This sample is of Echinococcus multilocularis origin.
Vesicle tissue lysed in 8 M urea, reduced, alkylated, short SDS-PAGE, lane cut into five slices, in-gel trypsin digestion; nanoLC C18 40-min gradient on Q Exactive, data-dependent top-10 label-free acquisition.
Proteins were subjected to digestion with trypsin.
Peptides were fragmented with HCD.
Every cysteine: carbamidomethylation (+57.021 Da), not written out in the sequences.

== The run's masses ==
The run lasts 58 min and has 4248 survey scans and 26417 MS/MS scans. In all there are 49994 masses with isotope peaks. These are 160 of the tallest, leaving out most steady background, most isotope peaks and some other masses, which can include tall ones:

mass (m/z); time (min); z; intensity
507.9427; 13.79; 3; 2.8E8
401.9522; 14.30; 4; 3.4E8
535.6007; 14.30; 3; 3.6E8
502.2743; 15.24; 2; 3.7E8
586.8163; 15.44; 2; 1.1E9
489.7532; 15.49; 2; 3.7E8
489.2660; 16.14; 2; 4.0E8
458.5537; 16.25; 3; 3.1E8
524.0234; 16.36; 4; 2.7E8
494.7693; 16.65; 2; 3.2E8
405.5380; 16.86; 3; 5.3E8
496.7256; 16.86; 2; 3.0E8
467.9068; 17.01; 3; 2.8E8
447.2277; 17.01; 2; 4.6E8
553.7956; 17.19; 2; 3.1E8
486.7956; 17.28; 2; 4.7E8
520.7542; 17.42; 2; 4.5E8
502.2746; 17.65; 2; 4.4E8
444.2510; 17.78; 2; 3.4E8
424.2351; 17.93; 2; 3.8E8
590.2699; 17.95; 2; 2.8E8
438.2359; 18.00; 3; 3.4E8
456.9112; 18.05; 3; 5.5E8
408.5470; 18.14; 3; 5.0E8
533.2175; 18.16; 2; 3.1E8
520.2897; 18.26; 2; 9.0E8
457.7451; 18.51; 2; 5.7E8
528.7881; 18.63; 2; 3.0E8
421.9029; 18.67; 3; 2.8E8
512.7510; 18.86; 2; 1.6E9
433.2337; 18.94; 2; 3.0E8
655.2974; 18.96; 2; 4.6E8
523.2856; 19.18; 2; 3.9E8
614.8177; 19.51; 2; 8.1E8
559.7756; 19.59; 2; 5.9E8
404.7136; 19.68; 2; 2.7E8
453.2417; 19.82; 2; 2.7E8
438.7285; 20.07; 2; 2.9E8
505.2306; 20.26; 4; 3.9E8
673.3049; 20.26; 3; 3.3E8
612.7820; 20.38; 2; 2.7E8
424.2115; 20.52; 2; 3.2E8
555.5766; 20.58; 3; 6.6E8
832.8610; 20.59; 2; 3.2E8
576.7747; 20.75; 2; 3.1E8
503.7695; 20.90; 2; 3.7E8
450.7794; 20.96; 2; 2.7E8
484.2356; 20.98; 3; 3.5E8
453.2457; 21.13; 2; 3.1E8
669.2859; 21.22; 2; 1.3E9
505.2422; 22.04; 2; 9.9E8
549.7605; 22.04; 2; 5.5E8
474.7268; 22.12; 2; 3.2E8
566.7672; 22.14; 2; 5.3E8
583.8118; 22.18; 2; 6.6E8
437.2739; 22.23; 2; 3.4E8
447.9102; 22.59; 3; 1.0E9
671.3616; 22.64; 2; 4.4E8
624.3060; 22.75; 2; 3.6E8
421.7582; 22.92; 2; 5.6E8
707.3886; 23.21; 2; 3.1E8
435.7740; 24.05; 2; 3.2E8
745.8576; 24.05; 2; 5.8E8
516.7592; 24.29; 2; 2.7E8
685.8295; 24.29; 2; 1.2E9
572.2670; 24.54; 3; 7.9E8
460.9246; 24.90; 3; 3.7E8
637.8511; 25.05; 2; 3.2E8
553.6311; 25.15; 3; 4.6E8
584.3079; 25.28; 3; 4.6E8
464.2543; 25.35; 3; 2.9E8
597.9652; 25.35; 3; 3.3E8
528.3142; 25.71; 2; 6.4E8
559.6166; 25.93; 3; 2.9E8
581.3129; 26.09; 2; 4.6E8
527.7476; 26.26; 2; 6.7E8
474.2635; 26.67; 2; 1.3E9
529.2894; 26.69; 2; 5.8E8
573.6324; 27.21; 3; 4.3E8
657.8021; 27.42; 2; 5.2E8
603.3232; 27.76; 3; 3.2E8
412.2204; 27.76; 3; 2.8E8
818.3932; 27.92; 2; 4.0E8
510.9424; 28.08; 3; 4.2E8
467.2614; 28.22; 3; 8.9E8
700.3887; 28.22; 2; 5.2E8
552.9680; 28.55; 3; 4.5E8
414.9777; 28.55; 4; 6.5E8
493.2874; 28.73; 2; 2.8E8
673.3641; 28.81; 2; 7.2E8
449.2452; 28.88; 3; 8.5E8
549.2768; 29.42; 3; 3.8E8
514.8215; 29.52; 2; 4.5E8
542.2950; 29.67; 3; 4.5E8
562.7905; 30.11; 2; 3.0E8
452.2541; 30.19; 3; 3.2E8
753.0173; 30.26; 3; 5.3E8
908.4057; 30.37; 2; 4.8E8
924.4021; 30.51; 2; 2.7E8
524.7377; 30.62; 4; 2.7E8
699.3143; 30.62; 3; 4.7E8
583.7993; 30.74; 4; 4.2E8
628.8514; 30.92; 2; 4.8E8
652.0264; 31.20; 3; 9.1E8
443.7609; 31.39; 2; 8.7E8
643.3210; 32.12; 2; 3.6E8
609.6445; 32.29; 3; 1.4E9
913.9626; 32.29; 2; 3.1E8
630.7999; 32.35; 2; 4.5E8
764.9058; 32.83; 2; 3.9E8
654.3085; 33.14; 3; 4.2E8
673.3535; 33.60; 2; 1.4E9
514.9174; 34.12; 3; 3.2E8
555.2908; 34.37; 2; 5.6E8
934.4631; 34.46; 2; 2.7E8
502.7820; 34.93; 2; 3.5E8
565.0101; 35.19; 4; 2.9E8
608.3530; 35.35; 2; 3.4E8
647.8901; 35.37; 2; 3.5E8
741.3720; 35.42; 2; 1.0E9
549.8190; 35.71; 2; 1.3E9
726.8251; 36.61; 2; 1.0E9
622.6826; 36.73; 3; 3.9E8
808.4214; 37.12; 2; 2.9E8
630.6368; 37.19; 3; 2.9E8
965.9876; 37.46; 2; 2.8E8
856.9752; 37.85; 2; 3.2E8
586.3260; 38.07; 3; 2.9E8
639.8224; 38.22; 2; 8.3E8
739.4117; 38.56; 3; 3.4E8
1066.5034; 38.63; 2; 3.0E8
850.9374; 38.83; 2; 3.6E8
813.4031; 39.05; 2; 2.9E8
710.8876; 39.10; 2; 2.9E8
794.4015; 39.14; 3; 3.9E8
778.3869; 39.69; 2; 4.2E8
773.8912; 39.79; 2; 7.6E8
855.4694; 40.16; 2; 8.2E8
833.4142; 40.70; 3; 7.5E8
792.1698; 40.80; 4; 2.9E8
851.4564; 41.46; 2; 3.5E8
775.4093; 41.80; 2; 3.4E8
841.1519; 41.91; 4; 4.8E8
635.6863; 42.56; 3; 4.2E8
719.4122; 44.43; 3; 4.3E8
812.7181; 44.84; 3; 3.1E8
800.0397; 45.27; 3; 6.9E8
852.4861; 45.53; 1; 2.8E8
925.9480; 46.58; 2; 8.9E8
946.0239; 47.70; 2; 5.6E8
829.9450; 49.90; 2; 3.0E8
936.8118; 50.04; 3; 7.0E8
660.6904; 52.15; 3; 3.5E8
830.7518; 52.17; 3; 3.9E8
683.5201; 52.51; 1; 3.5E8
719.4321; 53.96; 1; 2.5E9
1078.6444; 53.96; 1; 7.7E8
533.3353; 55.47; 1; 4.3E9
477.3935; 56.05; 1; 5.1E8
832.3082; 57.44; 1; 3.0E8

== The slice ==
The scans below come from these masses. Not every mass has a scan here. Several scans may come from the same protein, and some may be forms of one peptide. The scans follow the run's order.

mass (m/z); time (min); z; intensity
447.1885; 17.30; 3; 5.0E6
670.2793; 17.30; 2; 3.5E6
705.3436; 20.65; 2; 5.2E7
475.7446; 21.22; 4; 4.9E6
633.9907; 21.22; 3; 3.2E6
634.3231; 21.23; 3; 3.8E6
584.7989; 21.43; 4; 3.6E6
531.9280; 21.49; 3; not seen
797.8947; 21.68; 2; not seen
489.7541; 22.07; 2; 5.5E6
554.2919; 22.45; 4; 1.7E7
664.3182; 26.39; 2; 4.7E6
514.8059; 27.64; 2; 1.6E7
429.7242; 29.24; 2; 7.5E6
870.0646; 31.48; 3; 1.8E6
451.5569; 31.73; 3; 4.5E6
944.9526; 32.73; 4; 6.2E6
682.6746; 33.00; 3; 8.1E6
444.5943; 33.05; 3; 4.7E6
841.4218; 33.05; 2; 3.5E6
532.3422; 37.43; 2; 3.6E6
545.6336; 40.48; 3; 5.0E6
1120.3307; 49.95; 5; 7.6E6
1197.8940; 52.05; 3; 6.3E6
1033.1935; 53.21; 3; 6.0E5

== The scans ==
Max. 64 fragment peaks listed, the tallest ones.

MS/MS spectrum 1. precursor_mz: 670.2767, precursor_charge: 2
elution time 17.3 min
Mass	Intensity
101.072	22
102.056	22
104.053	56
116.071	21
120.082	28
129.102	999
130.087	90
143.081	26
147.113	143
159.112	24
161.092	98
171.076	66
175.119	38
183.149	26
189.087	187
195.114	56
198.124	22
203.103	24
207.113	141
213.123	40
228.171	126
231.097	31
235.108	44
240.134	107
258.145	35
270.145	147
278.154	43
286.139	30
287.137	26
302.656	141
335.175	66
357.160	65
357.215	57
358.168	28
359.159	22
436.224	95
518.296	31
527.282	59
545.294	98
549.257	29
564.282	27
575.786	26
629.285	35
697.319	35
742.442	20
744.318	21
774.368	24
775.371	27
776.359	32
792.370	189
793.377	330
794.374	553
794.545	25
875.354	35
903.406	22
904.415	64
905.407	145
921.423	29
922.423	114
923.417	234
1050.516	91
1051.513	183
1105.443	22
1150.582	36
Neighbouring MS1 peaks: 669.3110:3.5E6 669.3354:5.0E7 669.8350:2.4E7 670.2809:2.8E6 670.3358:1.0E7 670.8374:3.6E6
Best match: SFTEMDSHEEK [90%]
Assigned peaks: 147.113 (y_1), 629.285 (y_5), 744.318 (y_6), 875.354 (y_7), 1105.443 (y_9), 235.108 (b_2), 129.102 (y_1-H2O), 130.087 (y_1-NH3), 258.145 (y_2-H2O), 207.113 (a_2), 102.056 (immonium E), 104.053 (immonium M), 120.082 (immonium F)
Probable co-eluting peptide: TSVKEPMQTGMK (2+, m/z 668.83): 189.087 (b_2), 278.154 (y_2), 335.175 (y_3), 436.224 (y_4), 545.294 (b_5), 564.282 (y_5), 792.370 (y_7)

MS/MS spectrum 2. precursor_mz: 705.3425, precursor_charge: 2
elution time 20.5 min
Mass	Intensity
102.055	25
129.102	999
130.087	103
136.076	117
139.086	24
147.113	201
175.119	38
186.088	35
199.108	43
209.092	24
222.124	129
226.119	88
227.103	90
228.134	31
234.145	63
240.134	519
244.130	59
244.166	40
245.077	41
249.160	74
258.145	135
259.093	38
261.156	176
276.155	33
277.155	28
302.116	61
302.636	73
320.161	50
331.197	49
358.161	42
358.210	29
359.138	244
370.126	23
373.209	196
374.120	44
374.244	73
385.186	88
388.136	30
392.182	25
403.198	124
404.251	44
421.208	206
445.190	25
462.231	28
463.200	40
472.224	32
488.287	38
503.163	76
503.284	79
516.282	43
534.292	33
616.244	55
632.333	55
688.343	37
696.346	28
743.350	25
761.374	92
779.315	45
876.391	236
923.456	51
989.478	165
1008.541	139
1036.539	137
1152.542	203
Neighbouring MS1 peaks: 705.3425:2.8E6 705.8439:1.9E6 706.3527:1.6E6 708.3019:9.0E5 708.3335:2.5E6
Best match: KEDTM[+15.9949]RM[+15.9949]LEPK [30%]
Assigned peaks: 147.113 (y_1), 244.166 (y_2), 373.209 (y_3), 1152.542 (y_9), 258.145 (b_2), 129.102 (y_1-H2O), 130.087 (y_1-NH3), 240.134 (b_2-H2O), 102.055 (immonium E)

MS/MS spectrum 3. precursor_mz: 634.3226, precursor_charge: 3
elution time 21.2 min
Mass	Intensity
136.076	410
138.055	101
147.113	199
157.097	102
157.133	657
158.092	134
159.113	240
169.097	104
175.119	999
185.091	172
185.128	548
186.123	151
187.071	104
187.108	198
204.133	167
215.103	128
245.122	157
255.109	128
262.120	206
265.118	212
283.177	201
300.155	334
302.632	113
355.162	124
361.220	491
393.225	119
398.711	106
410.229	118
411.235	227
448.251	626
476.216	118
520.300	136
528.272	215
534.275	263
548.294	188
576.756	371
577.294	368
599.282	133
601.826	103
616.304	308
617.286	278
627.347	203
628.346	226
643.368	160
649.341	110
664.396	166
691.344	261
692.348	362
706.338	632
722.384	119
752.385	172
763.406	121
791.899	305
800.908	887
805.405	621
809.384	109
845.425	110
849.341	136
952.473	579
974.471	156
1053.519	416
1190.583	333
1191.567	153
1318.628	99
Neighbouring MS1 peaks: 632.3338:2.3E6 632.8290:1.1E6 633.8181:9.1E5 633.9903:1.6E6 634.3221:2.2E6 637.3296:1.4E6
Best match: LADPGKQHTFVETDSVR selected as M+1 [99%]
Assigned peaks: 175.119 (y_1), 361.220 (y_3), 577.294 (y_5), 706.338 (y_6), 805.405 (y_7), 952.473 (y_8), 1053.519 (y_9), 1190.583 (y_10), 1318.628 (y_11), 752.385 (y_13^2), 800.908 (y_14^2), 534.275 (y_14^3), 185.128 (b_2), 300.155 (b_3), 158.092 (y_1-NH3), 791.899 (y_14-H2O^2), 157.133 (a_2), 159.113 (int. SV-CO), 169.097 (int. SV-H2O), 186.123 (int. GK), 187.071 (int. AD), 187.108 (int. SV), 283.177 (int. PGK), 411.235 (int. PGKQ), 548.294 (int. PGKQH), 649.341 (int. PGKQHT)

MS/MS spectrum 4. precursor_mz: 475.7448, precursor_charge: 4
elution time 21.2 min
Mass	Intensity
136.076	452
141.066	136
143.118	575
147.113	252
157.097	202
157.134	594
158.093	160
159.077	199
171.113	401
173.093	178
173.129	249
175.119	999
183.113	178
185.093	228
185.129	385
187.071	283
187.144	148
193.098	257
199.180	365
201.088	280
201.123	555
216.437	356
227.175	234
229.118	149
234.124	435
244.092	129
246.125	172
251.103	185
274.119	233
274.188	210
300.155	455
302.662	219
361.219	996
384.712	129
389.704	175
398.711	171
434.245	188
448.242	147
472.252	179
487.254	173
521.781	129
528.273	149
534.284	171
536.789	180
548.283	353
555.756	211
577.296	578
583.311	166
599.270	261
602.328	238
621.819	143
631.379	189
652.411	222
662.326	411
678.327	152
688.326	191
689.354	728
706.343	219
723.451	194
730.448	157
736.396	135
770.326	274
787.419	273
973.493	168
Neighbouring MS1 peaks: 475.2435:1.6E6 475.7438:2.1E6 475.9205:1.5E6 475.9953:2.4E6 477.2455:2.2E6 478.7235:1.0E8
Best match: LADPGKQHTFVETDSVR [99%]
Assigned peaks: 175.119 (y_1), 274.188 (y_2), 361.219 (y_3), 577.296 (y_5), 706.343 (y_6), 185.129 (b_2), 300.155 (b_3), 548.283 (b_10^2), 158.093 (y_1-NH3), 688.326 (y_6-H2O), 157.134 (a_2)

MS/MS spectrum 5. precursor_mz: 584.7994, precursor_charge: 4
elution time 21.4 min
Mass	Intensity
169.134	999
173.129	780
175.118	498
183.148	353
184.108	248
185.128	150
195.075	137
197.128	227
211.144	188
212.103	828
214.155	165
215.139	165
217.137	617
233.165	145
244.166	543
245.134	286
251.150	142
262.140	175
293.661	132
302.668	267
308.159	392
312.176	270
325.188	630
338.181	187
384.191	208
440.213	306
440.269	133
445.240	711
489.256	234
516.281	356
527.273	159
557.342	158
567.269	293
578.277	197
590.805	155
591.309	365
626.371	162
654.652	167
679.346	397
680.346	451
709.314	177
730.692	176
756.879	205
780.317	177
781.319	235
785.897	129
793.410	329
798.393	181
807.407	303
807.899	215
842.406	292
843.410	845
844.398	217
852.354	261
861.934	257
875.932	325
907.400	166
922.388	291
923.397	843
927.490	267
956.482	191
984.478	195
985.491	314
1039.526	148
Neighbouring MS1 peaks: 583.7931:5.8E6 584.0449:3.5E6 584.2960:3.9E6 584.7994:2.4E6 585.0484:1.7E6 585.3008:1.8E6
Best match: AIADSDRRPPASFQTHPNIDK [90%]
Assigned peaks: 262.140 (y_2), 245.134 (y_4^2), 293.661 (y_5^2), 185.128 (b_2), 756.879 (b_14^2), 807.407 (b_15^2), 875.932 (b_16^2), 654.652 (b_18^3), 730.692 (b_20^3), 440.213 (b_5-H2O), 798.393 (b_15-H2O^2)

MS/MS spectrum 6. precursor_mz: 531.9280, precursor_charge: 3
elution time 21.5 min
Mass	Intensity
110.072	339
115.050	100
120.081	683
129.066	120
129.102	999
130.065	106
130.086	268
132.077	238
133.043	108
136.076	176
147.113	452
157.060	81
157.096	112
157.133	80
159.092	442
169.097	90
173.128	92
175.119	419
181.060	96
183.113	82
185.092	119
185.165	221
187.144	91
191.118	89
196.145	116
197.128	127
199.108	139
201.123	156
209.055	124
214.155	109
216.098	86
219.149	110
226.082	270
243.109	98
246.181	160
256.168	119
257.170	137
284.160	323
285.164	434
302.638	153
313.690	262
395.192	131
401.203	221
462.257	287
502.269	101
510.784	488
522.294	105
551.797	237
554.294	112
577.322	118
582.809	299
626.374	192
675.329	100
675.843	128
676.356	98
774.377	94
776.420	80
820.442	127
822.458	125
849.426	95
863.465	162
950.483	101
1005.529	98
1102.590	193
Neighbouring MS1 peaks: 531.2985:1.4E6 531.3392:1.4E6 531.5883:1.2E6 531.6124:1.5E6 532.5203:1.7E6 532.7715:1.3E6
Best match: ENWGSPPAEPPTRR [99%]
Assigned peaks: 175.119 (y_1), 626.374 (y_5), 313.690 (y_5^2), 462.257 (y_8^2), 510.784 (y_9^2), 554.294 (y_10^2), 582.809 (y_11^2), 675.843 (y_12^2), 502.269 (y_9-NH3^2), 226.082 (b_2-H2O), 216.098 (a_2), 395.192 (int. PPAE), 159.092 (immonium W)

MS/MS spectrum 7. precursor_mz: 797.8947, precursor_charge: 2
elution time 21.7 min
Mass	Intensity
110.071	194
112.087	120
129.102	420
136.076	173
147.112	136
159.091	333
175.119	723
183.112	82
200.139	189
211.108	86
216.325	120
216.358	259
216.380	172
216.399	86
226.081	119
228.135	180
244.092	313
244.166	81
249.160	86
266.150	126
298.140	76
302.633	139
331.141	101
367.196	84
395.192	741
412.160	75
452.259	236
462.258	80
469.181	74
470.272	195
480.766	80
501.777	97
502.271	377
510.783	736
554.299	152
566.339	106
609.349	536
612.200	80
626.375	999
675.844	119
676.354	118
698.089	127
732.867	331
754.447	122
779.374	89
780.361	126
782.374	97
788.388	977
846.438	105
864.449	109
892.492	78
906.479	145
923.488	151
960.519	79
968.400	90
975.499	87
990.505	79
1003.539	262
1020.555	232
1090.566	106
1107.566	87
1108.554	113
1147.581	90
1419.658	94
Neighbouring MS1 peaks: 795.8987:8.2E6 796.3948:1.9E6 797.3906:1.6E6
Best match: ENWGSPPAEPPTRR selected as M+1 [99%]
Assigned peaks: 175.119 (y_1), 626.375 (y_5), 923.488 (y_8), 462.258 (y_8^2), 1020.555 (y_9), 510.783 (y_9^2), 554.299 (y_10^2), 675.844 (y_12^2), 732.867 (y_13^2), 244.092 (b_2), 968.400 (b_9), 1419.658 (b_13), 609.349 (y_5-NH3), 906.479 (y_8-NH3), 1003.539 (y_9-NH3), 501.777 (y_9-H2O^2), 502.271 (y_9-NH3^2), 1090.566 (y_10-NH3), 1147.581 (y_11-NH3), 226.081 (b_2-H2O), 412.160 (b_3-H2O), 469.181 (b_4-H2O), 788.388 (precursor-H2O^2), 266.150 (int. PPA), 298.140 (int. PAE), 331.141 (int. WGS), 395.192 (int. PPAE), 452.259 (int. PPTR), 112.087 (immonium R-NH3), 159.091 (immonium W)

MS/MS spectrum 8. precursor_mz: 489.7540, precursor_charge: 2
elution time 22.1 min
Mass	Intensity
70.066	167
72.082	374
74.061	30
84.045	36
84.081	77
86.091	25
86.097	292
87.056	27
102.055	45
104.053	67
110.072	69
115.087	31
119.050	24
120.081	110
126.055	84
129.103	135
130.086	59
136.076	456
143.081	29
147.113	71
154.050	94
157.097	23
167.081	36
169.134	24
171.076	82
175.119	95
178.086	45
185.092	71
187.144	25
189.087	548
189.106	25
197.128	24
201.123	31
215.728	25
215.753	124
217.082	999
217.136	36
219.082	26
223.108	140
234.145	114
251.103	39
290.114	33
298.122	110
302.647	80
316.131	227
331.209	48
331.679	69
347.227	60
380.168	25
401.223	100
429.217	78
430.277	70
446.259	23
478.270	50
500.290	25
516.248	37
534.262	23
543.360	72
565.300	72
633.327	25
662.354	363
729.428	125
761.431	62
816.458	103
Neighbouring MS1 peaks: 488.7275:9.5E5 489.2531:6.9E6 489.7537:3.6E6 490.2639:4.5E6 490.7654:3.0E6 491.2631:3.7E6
Best match: SEVPSMISK selected as M+1 [99%]
Assigned peaks: 147.113 (y_1), 234.145 (y_2), 347.227 (y_3), 478.270 (y_4), 565.300 (y_5), 662.354 (y_6), 331.679 (y_6^2), 217.082 (b_2), 129.103 (y_1-H2O), 130.086 (y_1-NH3), 189.087 (a_2), 157.097 (int. PS-CO), 167.081 (int. PS-H2O), 169.134 (int. VP-CO), 185.092 (int. PS), 197.128 (int. VP), 201.123 (int. IS), 219.082 (int. SM), 298.122 (int. PSM-H2O), 316.131 (int. PSM), 429.217 (int. PSMI), 516.248 (int. PSMIS), 70.066 (immonium P), 72.082 (immonium V), 84.045 (immonium E-H2O), 84.081 (immonium K-NH3), 86.097 (immonium L/I), 102.055 (immonium E), 104.053 (immonium M)

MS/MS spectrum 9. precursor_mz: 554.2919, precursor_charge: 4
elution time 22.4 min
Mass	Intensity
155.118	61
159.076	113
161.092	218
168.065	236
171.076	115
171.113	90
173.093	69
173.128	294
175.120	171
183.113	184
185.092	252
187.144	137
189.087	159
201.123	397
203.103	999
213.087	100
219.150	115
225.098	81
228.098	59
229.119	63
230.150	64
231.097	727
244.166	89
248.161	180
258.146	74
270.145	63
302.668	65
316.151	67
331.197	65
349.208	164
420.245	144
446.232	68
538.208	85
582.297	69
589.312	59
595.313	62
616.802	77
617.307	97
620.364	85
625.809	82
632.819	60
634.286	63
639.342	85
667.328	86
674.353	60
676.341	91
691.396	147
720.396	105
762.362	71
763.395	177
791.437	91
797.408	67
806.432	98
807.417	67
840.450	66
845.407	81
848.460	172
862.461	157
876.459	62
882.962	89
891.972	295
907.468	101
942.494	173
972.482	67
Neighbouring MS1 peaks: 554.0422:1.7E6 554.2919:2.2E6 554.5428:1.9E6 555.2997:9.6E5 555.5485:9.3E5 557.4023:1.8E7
Best match: no reliable match

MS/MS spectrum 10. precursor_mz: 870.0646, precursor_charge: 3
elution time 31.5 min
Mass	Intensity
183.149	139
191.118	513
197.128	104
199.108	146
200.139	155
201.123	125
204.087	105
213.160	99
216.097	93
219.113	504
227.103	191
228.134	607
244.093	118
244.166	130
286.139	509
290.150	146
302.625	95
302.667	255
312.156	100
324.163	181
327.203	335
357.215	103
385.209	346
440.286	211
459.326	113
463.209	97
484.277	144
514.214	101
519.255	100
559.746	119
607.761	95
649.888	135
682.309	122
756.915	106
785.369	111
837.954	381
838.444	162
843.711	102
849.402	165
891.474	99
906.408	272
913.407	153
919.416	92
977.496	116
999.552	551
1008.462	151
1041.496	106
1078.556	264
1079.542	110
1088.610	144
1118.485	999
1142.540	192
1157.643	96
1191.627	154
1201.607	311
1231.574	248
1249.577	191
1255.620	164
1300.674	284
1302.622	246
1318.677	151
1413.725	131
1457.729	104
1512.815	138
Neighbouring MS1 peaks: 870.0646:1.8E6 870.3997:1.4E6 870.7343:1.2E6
Best match: AFASSEPVDSDSLALPDSHYTENR [90%]
Assigned peaks: 519.255 (y_4), 682.309 (y_5), 906.408 (y_7), 1118.485 (y_9), 559.746 (y_9^2), 1231.574 (y_10), 1302.622 (y_11), 1008.462 (y_18^2), 219.113 (b_2), 290.150 (b_3), 191.118 (a_2), 312.156 (int. PVD), 514.214 (int. PVDSD)
Probable co-eluting peptide: VGEVVITKDDTLFM[+15.9949]R (2+, m/z 869.96): 286.139 (b_3), 385.209 (b_4), 484.277 (b_5), 913.407 (y_7), 1041.496 (y_8)

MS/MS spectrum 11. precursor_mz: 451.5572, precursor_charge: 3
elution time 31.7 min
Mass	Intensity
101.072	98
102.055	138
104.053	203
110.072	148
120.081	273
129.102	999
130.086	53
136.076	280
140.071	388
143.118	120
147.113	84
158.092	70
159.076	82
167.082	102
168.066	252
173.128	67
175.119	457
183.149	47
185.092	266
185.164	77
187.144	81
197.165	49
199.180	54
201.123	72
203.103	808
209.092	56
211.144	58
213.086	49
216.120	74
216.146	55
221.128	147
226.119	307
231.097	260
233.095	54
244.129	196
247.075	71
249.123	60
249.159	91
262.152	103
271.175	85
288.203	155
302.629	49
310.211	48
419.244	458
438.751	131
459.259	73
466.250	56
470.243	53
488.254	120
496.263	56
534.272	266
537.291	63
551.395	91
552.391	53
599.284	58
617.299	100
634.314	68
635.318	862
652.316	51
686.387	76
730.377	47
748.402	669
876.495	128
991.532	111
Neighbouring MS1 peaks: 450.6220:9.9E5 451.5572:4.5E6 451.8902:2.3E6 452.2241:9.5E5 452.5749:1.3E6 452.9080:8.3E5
Best match: TEMDKLTDMIR [99%]
Assigned peaks: 175.119 (y_1), 288.203 (y_2), 419.244 (y_3), 534.272 (y_4), 635.318 (y_5), 748.402 (y_6), 876.495 (y_7), 438.751 (y_7^2), 991.532 (y_8), 496.263 (y_8^2), 231.097 (b_2), 158.092 (y_1-NH3), 271.175 (y_2-NH3), 213.086 (b_2-H2O), 203.103 (a_2), 244.129 (int. DK), 247.075 (int. MD), 488.254 (int. MDKL), 102.055 (immonium E), 104.053 (immonium M)

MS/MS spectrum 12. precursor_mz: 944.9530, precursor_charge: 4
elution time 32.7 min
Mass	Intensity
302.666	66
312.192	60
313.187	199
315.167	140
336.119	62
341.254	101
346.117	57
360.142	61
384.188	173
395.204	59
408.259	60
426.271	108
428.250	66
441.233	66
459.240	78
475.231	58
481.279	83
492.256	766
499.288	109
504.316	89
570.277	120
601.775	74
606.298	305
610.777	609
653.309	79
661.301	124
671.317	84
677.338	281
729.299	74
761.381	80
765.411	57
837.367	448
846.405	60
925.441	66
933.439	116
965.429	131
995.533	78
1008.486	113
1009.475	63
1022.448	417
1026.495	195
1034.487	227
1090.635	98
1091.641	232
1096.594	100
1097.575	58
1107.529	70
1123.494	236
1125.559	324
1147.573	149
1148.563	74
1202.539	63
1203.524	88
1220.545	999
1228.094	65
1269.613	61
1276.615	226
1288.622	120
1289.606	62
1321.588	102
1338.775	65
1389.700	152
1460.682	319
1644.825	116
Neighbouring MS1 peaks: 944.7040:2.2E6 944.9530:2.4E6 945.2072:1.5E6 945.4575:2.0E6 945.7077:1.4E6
Best match: no confident match
Part of the spectrum fits: SVQLAIEITSNSQEAAAR (2+, m/z 944.49): 315.167 (b_3), 428.250 (b_4), 499.288 (b_5), 846.405 (y_8), 933.439 (y_9), 1034.487 (y_10), 1147.573 (y_11), 1276.615 (y_12), 1389.700 (y_13)

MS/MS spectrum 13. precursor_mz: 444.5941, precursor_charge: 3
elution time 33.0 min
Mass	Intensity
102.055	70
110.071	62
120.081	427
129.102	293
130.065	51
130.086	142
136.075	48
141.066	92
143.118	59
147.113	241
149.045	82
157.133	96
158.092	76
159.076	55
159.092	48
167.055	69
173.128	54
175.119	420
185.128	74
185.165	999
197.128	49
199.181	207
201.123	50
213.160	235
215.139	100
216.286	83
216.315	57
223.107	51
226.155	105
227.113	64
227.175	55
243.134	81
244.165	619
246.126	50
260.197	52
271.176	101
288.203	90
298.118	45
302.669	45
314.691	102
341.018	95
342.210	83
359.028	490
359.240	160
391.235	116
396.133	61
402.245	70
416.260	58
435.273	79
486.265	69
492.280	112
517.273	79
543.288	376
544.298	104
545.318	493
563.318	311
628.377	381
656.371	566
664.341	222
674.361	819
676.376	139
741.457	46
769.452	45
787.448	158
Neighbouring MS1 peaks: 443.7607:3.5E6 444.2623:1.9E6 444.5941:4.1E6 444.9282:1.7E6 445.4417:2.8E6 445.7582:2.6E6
Best match: SRIEGLIATFPK [99%]
Assigned peaks: 147.113 (y_1), 244.165 (y_2), 391.235 (y_3), 492.280 (y_4), 563.318 (y_5), 486.265 (b_4), 543.288 (b_5), 656.371 (b_6), 769.452 (b_7), 129.102 (y_1-H2O), 130.086 (y_1-NH3), 226.155 (y_2-H2O), 227.113 (b_2-NH3), 628.377 (a_6), 741.457 (a_7), 102.055 (immonium E), 120.081 (immonium F)
Probable co-eluting peptide: VIEWALR (2+, m/z 443.76): 175.119 (y_1), 213.160 (b_2), 288.203 (y_2), 359.240 (y_3), 545.318 (y_4), 674.361 (y_5), 787.448 (y_6)

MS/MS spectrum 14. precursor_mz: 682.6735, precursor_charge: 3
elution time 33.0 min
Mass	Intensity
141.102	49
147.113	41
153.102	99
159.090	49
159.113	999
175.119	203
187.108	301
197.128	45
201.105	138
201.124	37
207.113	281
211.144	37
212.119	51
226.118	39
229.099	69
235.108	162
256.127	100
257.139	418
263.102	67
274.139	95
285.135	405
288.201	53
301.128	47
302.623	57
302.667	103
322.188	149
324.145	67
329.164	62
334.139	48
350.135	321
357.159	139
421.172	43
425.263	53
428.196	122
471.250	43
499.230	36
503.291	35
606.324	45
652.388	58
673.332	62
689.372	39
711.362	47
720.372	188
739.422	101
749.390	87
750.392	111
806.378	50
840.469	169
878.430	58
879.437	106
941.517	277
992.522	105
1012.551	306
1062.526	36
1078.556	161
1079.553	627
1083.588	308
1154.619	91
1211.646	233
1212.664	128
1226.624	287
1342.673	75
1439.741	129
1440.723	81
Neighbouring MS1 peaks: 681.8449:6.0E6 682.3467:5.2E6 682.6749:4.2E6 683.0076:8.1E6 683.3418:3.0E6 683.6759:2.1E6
Best match: SVSFDAPMGAAATTSNLHIR [99%]
Assigned peaks: 175.119 (y_1), 288.201 (y_2), 425.263 (y_3), 652.388 (y_5), 739.422 (y_6), 840.469 (y_7), 941.517 (y_8), 1012.551 (y_9), 1083.588 (y_10), 1154.619 (y_11), 1211.646 (y_12), 606.324 (y_12^2), 1342.673 (y_13), 1439.741 (y_14), 720.372 (y_14^2), 187.108 (b_2), 274.139 (b_3), 711.362 (y_14-H2O^2), 878.430 (y_17-NH3^2), 256.127 (b_3-H2O), 159.113 (a_2), 201.105 (int. PM-CO), 207.113 (int. SF-CO), 229.099 (int. PM), 235.108 (int. SF), 263.102 (int. FD), 334.139 (int. FDA), 350.135 (int. SFD), 357.159 (int. APMG), 421.172 (int. SFDA), 428.196 (int. PMGAA), 499.230 (int. PMGAAA)

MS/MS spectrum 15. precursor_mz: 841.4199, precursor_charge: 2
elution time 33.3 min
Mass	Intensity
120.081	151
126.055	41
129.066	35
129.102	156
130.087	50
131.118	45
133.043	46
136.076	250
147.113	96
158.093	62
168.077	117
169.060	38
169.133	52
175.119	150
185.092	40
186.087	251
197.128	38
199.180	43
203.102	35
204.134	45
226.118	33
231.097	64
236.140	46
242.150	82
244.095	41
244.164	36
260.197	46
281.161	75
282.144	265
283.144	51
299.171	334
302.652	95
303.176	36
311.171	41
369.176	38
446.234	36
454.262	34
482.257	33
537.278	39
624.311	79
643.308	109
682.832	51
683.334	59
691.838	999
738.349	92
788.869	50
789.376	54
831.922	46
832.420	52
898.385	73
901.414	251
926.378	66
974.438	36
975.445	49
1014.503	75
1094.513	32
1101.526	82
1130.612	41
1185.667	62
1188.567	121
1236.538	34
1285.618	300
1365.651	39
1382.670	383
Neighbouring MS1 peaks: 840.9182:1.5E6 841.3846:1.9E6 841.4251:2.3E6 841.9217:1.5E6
Best match: QGLPPSSIYNSFSGAR selected as M+1 [99%]
Assigned peaks: 175.119 (y_1), 303.176 (y_3), 537.278 (y_5), 624.311 (y_6), 738.349 (y_7), 901.414 (y_8), 1014.503 (y_9), 1101.526 (y_10), 1188.567 (y_11), 1285.618 (y_12), 643.308 (y_12^2), 1382.670 (y_13), 691.838 (y_13^2), 186.087 (b_2), 299.171 (b_3), 1365.651 (y_13-NH3), 682.832 (y_13-H2O^2), 683.334 (y_13-NH3^2), 168.077 (b_2-H2O), 169.060 (b_2-NH3), 281.161 (b_3-H2O), 282.144 (b_3-NH3), 158.093 (a_2), 831.922 (precursor-H2O^2), 129.066 (int. GA), 185.092 (int. PS), 369.176 (int. PPSS), 482.257 (int. PPSSI), 120.081 (immonium F), 136.076 (immonium Y), 832.420 (precursor-H2O^2+i)

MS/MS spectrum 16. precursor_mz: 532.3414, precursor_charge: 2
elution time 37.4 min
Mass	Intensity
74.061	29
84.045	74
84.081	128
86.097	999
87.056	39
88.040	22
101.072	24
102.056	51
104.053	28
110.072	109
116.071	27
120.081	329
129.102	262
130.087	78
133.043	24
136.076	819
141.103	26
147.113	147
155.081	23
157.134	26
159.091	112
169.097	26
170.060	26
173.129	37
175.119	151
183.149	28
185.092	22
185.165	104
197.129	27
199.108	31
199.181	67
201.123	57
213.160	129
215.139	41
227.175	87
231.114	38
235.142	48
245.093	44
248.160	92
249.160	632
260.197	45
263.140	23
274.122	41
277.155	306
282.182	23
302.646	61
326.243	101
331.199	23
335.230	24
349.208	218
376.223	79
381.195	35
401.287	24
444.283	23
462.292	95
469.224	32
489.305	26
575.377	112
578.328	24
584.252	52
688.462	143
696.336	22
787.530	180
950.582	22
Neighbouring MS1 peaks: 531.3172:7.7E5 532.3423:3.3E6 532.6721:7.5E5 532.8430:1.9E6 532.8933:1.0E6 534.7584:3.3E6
Best match: LYVLLITTK [99%]
Assigned peaks: 147.113 (y_1), 248.160 (y_2), 349.208 (y_3), 462.292 (y_4), 575.377 (y_5), 688.462 (y_6), 787.530 (y_7), 277.155 (b_2), 376.223 (b_3), 489.305 (b_4), 129.102 (y_1-H2O), 130.087 (y_1-NH3), 331.199 (y_3-H2O), 444.283 (y_4-H2O), 249.160 (a_2), 185.165 (int. VL-CO), 197.129 (int. IT-H2O), 199.181 (int. LL-CO), 213.160 (int. VL), 215.139 (int. IT), 227.175 (int. LL), 235.142 (int. YV-CO), 263.140 (int. YV), 326.243 (int. VLL), 74.061 (immonium T), 84.081 (immonium K-NH3), 86.097 (immonium L/I), 136.076 (immonium Y)

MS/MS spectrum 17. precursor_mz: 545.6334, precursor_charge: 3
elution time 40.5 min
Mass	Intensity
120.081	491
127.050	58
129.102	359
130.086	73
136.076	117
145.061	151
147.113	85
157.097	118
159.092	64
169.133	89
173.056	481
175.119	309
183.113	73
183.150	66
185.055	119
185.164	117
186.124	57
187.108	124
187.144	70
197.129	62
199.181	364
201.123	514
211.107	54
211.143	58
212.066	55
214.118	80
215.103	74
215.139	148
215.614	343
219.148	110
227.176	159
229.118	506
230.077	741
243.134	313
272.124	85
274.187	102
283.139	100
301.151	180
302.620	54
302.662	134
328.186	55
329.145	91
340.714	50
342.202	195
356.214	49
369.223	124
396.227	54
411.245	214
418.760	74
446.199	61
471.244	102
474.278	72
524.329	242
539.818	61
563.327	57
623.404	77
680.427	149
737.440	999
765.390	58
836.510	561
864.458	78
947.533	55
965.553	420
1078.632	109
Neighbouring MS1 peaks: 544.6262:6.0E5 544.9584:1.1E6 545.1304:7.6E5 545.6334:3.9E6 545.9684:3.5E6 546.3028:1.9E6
Best match: DGGVDLLEVGGVLHVR [99%]
Assigned peaks: 175.119 (y_1), 274.187 (y_2), 411.245 (y_3), 524.329 (y_4), 623.404 (y_5), 680.427 (y_6), 340.714 (y_6^2), 737.440 (y_7), 369.223 (y_7^2), 836.510 (y_8), 418.760 (y_8^2), 965.553 (y_9), 1078.632 (y_10), 539.818 (y_10^2), 173.056 (b_2), 230.077 (b_3), 329.145 (b_4), 947.533 (y_9-H2O), 474.278 (y_9-H2O^2), 212.066 (b_3-H2O), 145.061 (a_2), 301.151 (a_4), 129.102 (int. GV-CO), 157.097 (int. GV), 187.108 (int. VD-CO), 199.181 (int. LL-CO), 201.123 (int. DL-CO), 214.118 (int. GGV), 215.103 (int. VD), 215.139 (int. LE-CO), 227.176 (int. LL), 229.118 (int. DL), 243.134 (int. LE), 272.124 (int. GVD), 328.186 (int. VDL), 342.202 (int. DLL), 471.244 (int. DLLE)

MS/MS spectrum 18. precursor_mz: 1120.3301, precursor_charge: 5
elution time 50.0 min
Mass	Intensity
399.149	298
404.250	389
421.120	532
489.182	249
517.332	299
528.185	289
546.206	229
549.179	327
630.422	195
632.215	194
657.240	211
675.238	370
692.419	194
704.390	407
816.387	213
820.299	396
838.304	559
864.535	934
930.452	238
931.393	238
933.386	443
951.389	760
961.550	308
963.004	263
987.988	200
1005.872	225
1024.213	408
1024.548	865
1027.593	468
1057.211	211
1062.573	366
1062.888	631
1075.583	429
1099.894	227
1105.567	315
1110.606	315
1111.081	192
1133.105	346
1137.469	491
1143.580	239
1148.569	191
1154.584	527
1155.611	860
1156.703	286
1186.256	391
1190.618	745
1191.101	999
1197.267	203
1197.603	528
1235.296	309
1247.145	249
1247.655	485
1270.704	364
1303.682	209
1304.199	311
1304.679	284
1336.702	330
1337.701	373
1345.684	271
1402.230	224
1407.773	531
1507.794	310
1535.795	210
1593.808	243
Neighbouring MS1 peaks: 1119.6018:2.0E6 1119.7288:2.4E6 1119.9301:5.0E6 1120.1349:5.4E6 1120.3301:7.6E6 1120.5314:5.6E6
Best match: unassigned

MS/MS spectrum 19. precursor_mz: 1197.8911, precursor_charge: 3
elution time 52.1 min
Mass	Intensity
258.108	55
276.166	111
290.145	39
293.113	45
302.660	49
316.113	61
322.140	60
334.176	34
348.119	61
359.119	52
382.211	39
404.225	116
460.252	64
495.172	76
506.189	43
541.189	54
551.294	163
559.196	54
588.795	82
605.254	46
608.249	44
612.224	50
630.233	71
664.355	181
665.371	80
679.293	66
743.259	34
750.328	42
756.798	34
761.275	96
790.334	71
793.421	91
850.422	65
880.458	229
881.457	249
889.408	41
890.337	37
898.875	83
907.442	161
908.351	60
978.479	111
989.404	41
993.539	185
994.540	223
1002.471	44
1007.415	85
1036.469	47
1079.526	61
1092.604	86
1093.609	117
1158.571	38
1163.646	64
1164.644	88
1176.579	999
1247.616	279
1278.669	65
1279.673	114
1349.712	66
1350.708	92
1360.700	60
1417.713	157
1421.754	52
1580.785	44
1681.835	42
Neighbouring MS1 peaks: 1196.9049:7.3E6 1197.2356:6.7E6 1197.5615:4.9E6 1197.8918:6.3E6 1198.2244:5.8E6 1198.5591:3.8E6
Best match: no peptide assigned

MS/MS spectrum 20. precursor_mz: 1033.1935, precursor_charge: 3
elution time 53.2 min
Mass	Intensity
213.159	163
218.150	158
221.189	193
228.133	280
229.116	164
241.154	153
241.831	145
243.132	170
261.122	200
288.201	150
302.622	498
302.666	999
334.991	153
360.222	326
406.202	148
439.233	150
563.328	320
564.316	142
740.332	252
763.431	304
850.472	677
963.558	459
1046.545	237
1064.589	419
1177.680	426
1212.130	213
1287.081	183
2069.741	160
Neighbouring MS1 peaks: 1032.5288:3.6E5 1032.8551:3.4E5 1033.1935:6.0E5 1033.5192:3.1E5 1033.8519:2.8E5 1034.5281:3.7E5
Best match: SESTDENASLLLCAENAILTLSSLFQLR selected as M+2 [85%]
Assigned peaks: 288.201 (y_2), 563.328 (y_4), 763.431 (y_6), 850.472 (y_7), 963.558 (y_8), 1064.589 (y_9), 1177.680 (y_10)

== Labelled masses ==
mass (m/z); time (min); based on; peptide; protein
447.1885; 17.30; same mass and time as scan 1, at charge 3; SFTEMDSHEEK; Coatomer subunit delta (A0A068XZU5)
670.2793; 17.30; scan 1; SFTEMDSHEEK; Coatomer subunit delta (A0A068XZU5)
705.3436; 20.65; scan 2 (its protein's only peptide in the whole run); KEDTM[+15.9949]RM[+15.9949]LEPK (only a guess); Alpha tocopherol transfer protein (A0A0S4MJ26), if the peptide is right (rests on one peptide)
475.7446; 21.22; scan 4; LADPGKQHTFVETDSVR; Coatomer subunit delta (A0A068XZU5)
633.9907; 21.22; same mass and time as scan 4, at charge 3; LADPGKQHTFVETDSVR; Coatomer subunit delta (A0A068XZU5)
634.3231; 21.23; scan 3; LADPGKQHTFVETDSVR selected as M+1; Coatomer subunit delta (A0A068XZU5)
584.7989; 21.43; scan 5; AIADSDRRPPASFQTHPNIDK; Coatomer subunit delta (A0A068XZU5)
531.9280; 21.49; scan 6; ENWGSPPAEPPTRR; Coatomer subunit delta (A0A068XZU5)
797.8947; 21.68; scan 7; ENWGSPPAEPPTRR selected as M+1; Coatomer subunit delta (A0A068XZU5)
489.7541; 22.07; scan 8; SEVPSMISK selected as M+1; Coatomer subunit delta (A0A068XZU5)
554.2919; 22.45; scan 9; unknown; -
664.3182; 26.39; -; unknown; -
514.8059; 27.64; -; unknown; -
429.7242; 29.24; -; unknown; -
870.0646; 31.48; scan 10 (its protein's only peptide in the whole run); AFASSEPVDSDSLALPDSHYTENR; E3 ubiquitin protein ligase UBR4 (A0A068Y4K8) (rests on one peptide)
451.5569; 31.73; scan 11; TEMDKLTDMIR; Coatomer subunit delta (A0A068XZU5)
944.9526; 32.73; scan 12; unknown; -
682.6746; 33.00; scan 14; SVSFDAPMGAAATTSNLHIR; Coatomer subunit delta (A0A068XZU5)
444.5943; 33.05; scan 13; SRIEGLIATFPK; Coatomer subunit delta (A0A068XZU5)
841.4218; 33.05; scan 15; QGLPPSSIYNSFSGAR selected as M+1; Coatomer subunit delta (A0A068XZU5)
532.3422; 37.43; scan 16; LYVLLITTK; Coatomer subunit delta (A0A068XZU5)
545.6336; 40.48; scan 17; DGGVDLLEVGGVLHVR; Coatomer subunit delta (A0A068XZU5)
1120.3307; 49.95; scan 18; unknown; -
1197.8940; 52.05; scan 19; unknown; -
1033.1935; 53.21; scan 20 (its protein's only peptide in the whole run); SESTDENASLLLCAENAILTLSSLFQLR selected as M+2; E3 ubiquitin protein ligase UBR4 (A0A068Y4K8) (rests on one peptide)

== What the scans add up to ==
- Scans 1, 3, 4, 5, 6, 7, 8, 11, 13, 14, 15, 16 and 17: 11 peptides of Coatomer subunit delta (EmuJ_000345100, A0A068XZU5). These scans cover residues 53-81, 90-98, 158-168, 202-217, 244-257, 270-309, 321-336 and 354-374 of its 590 residues.
- Scans 10 and 20: 2 peptides of E3 ubiquitin protein ligase UBR4 (EmuJ_000540200, A0A068Y4K8). These scans cover residues 387-414 and 1358-1381 of its 6337 residues.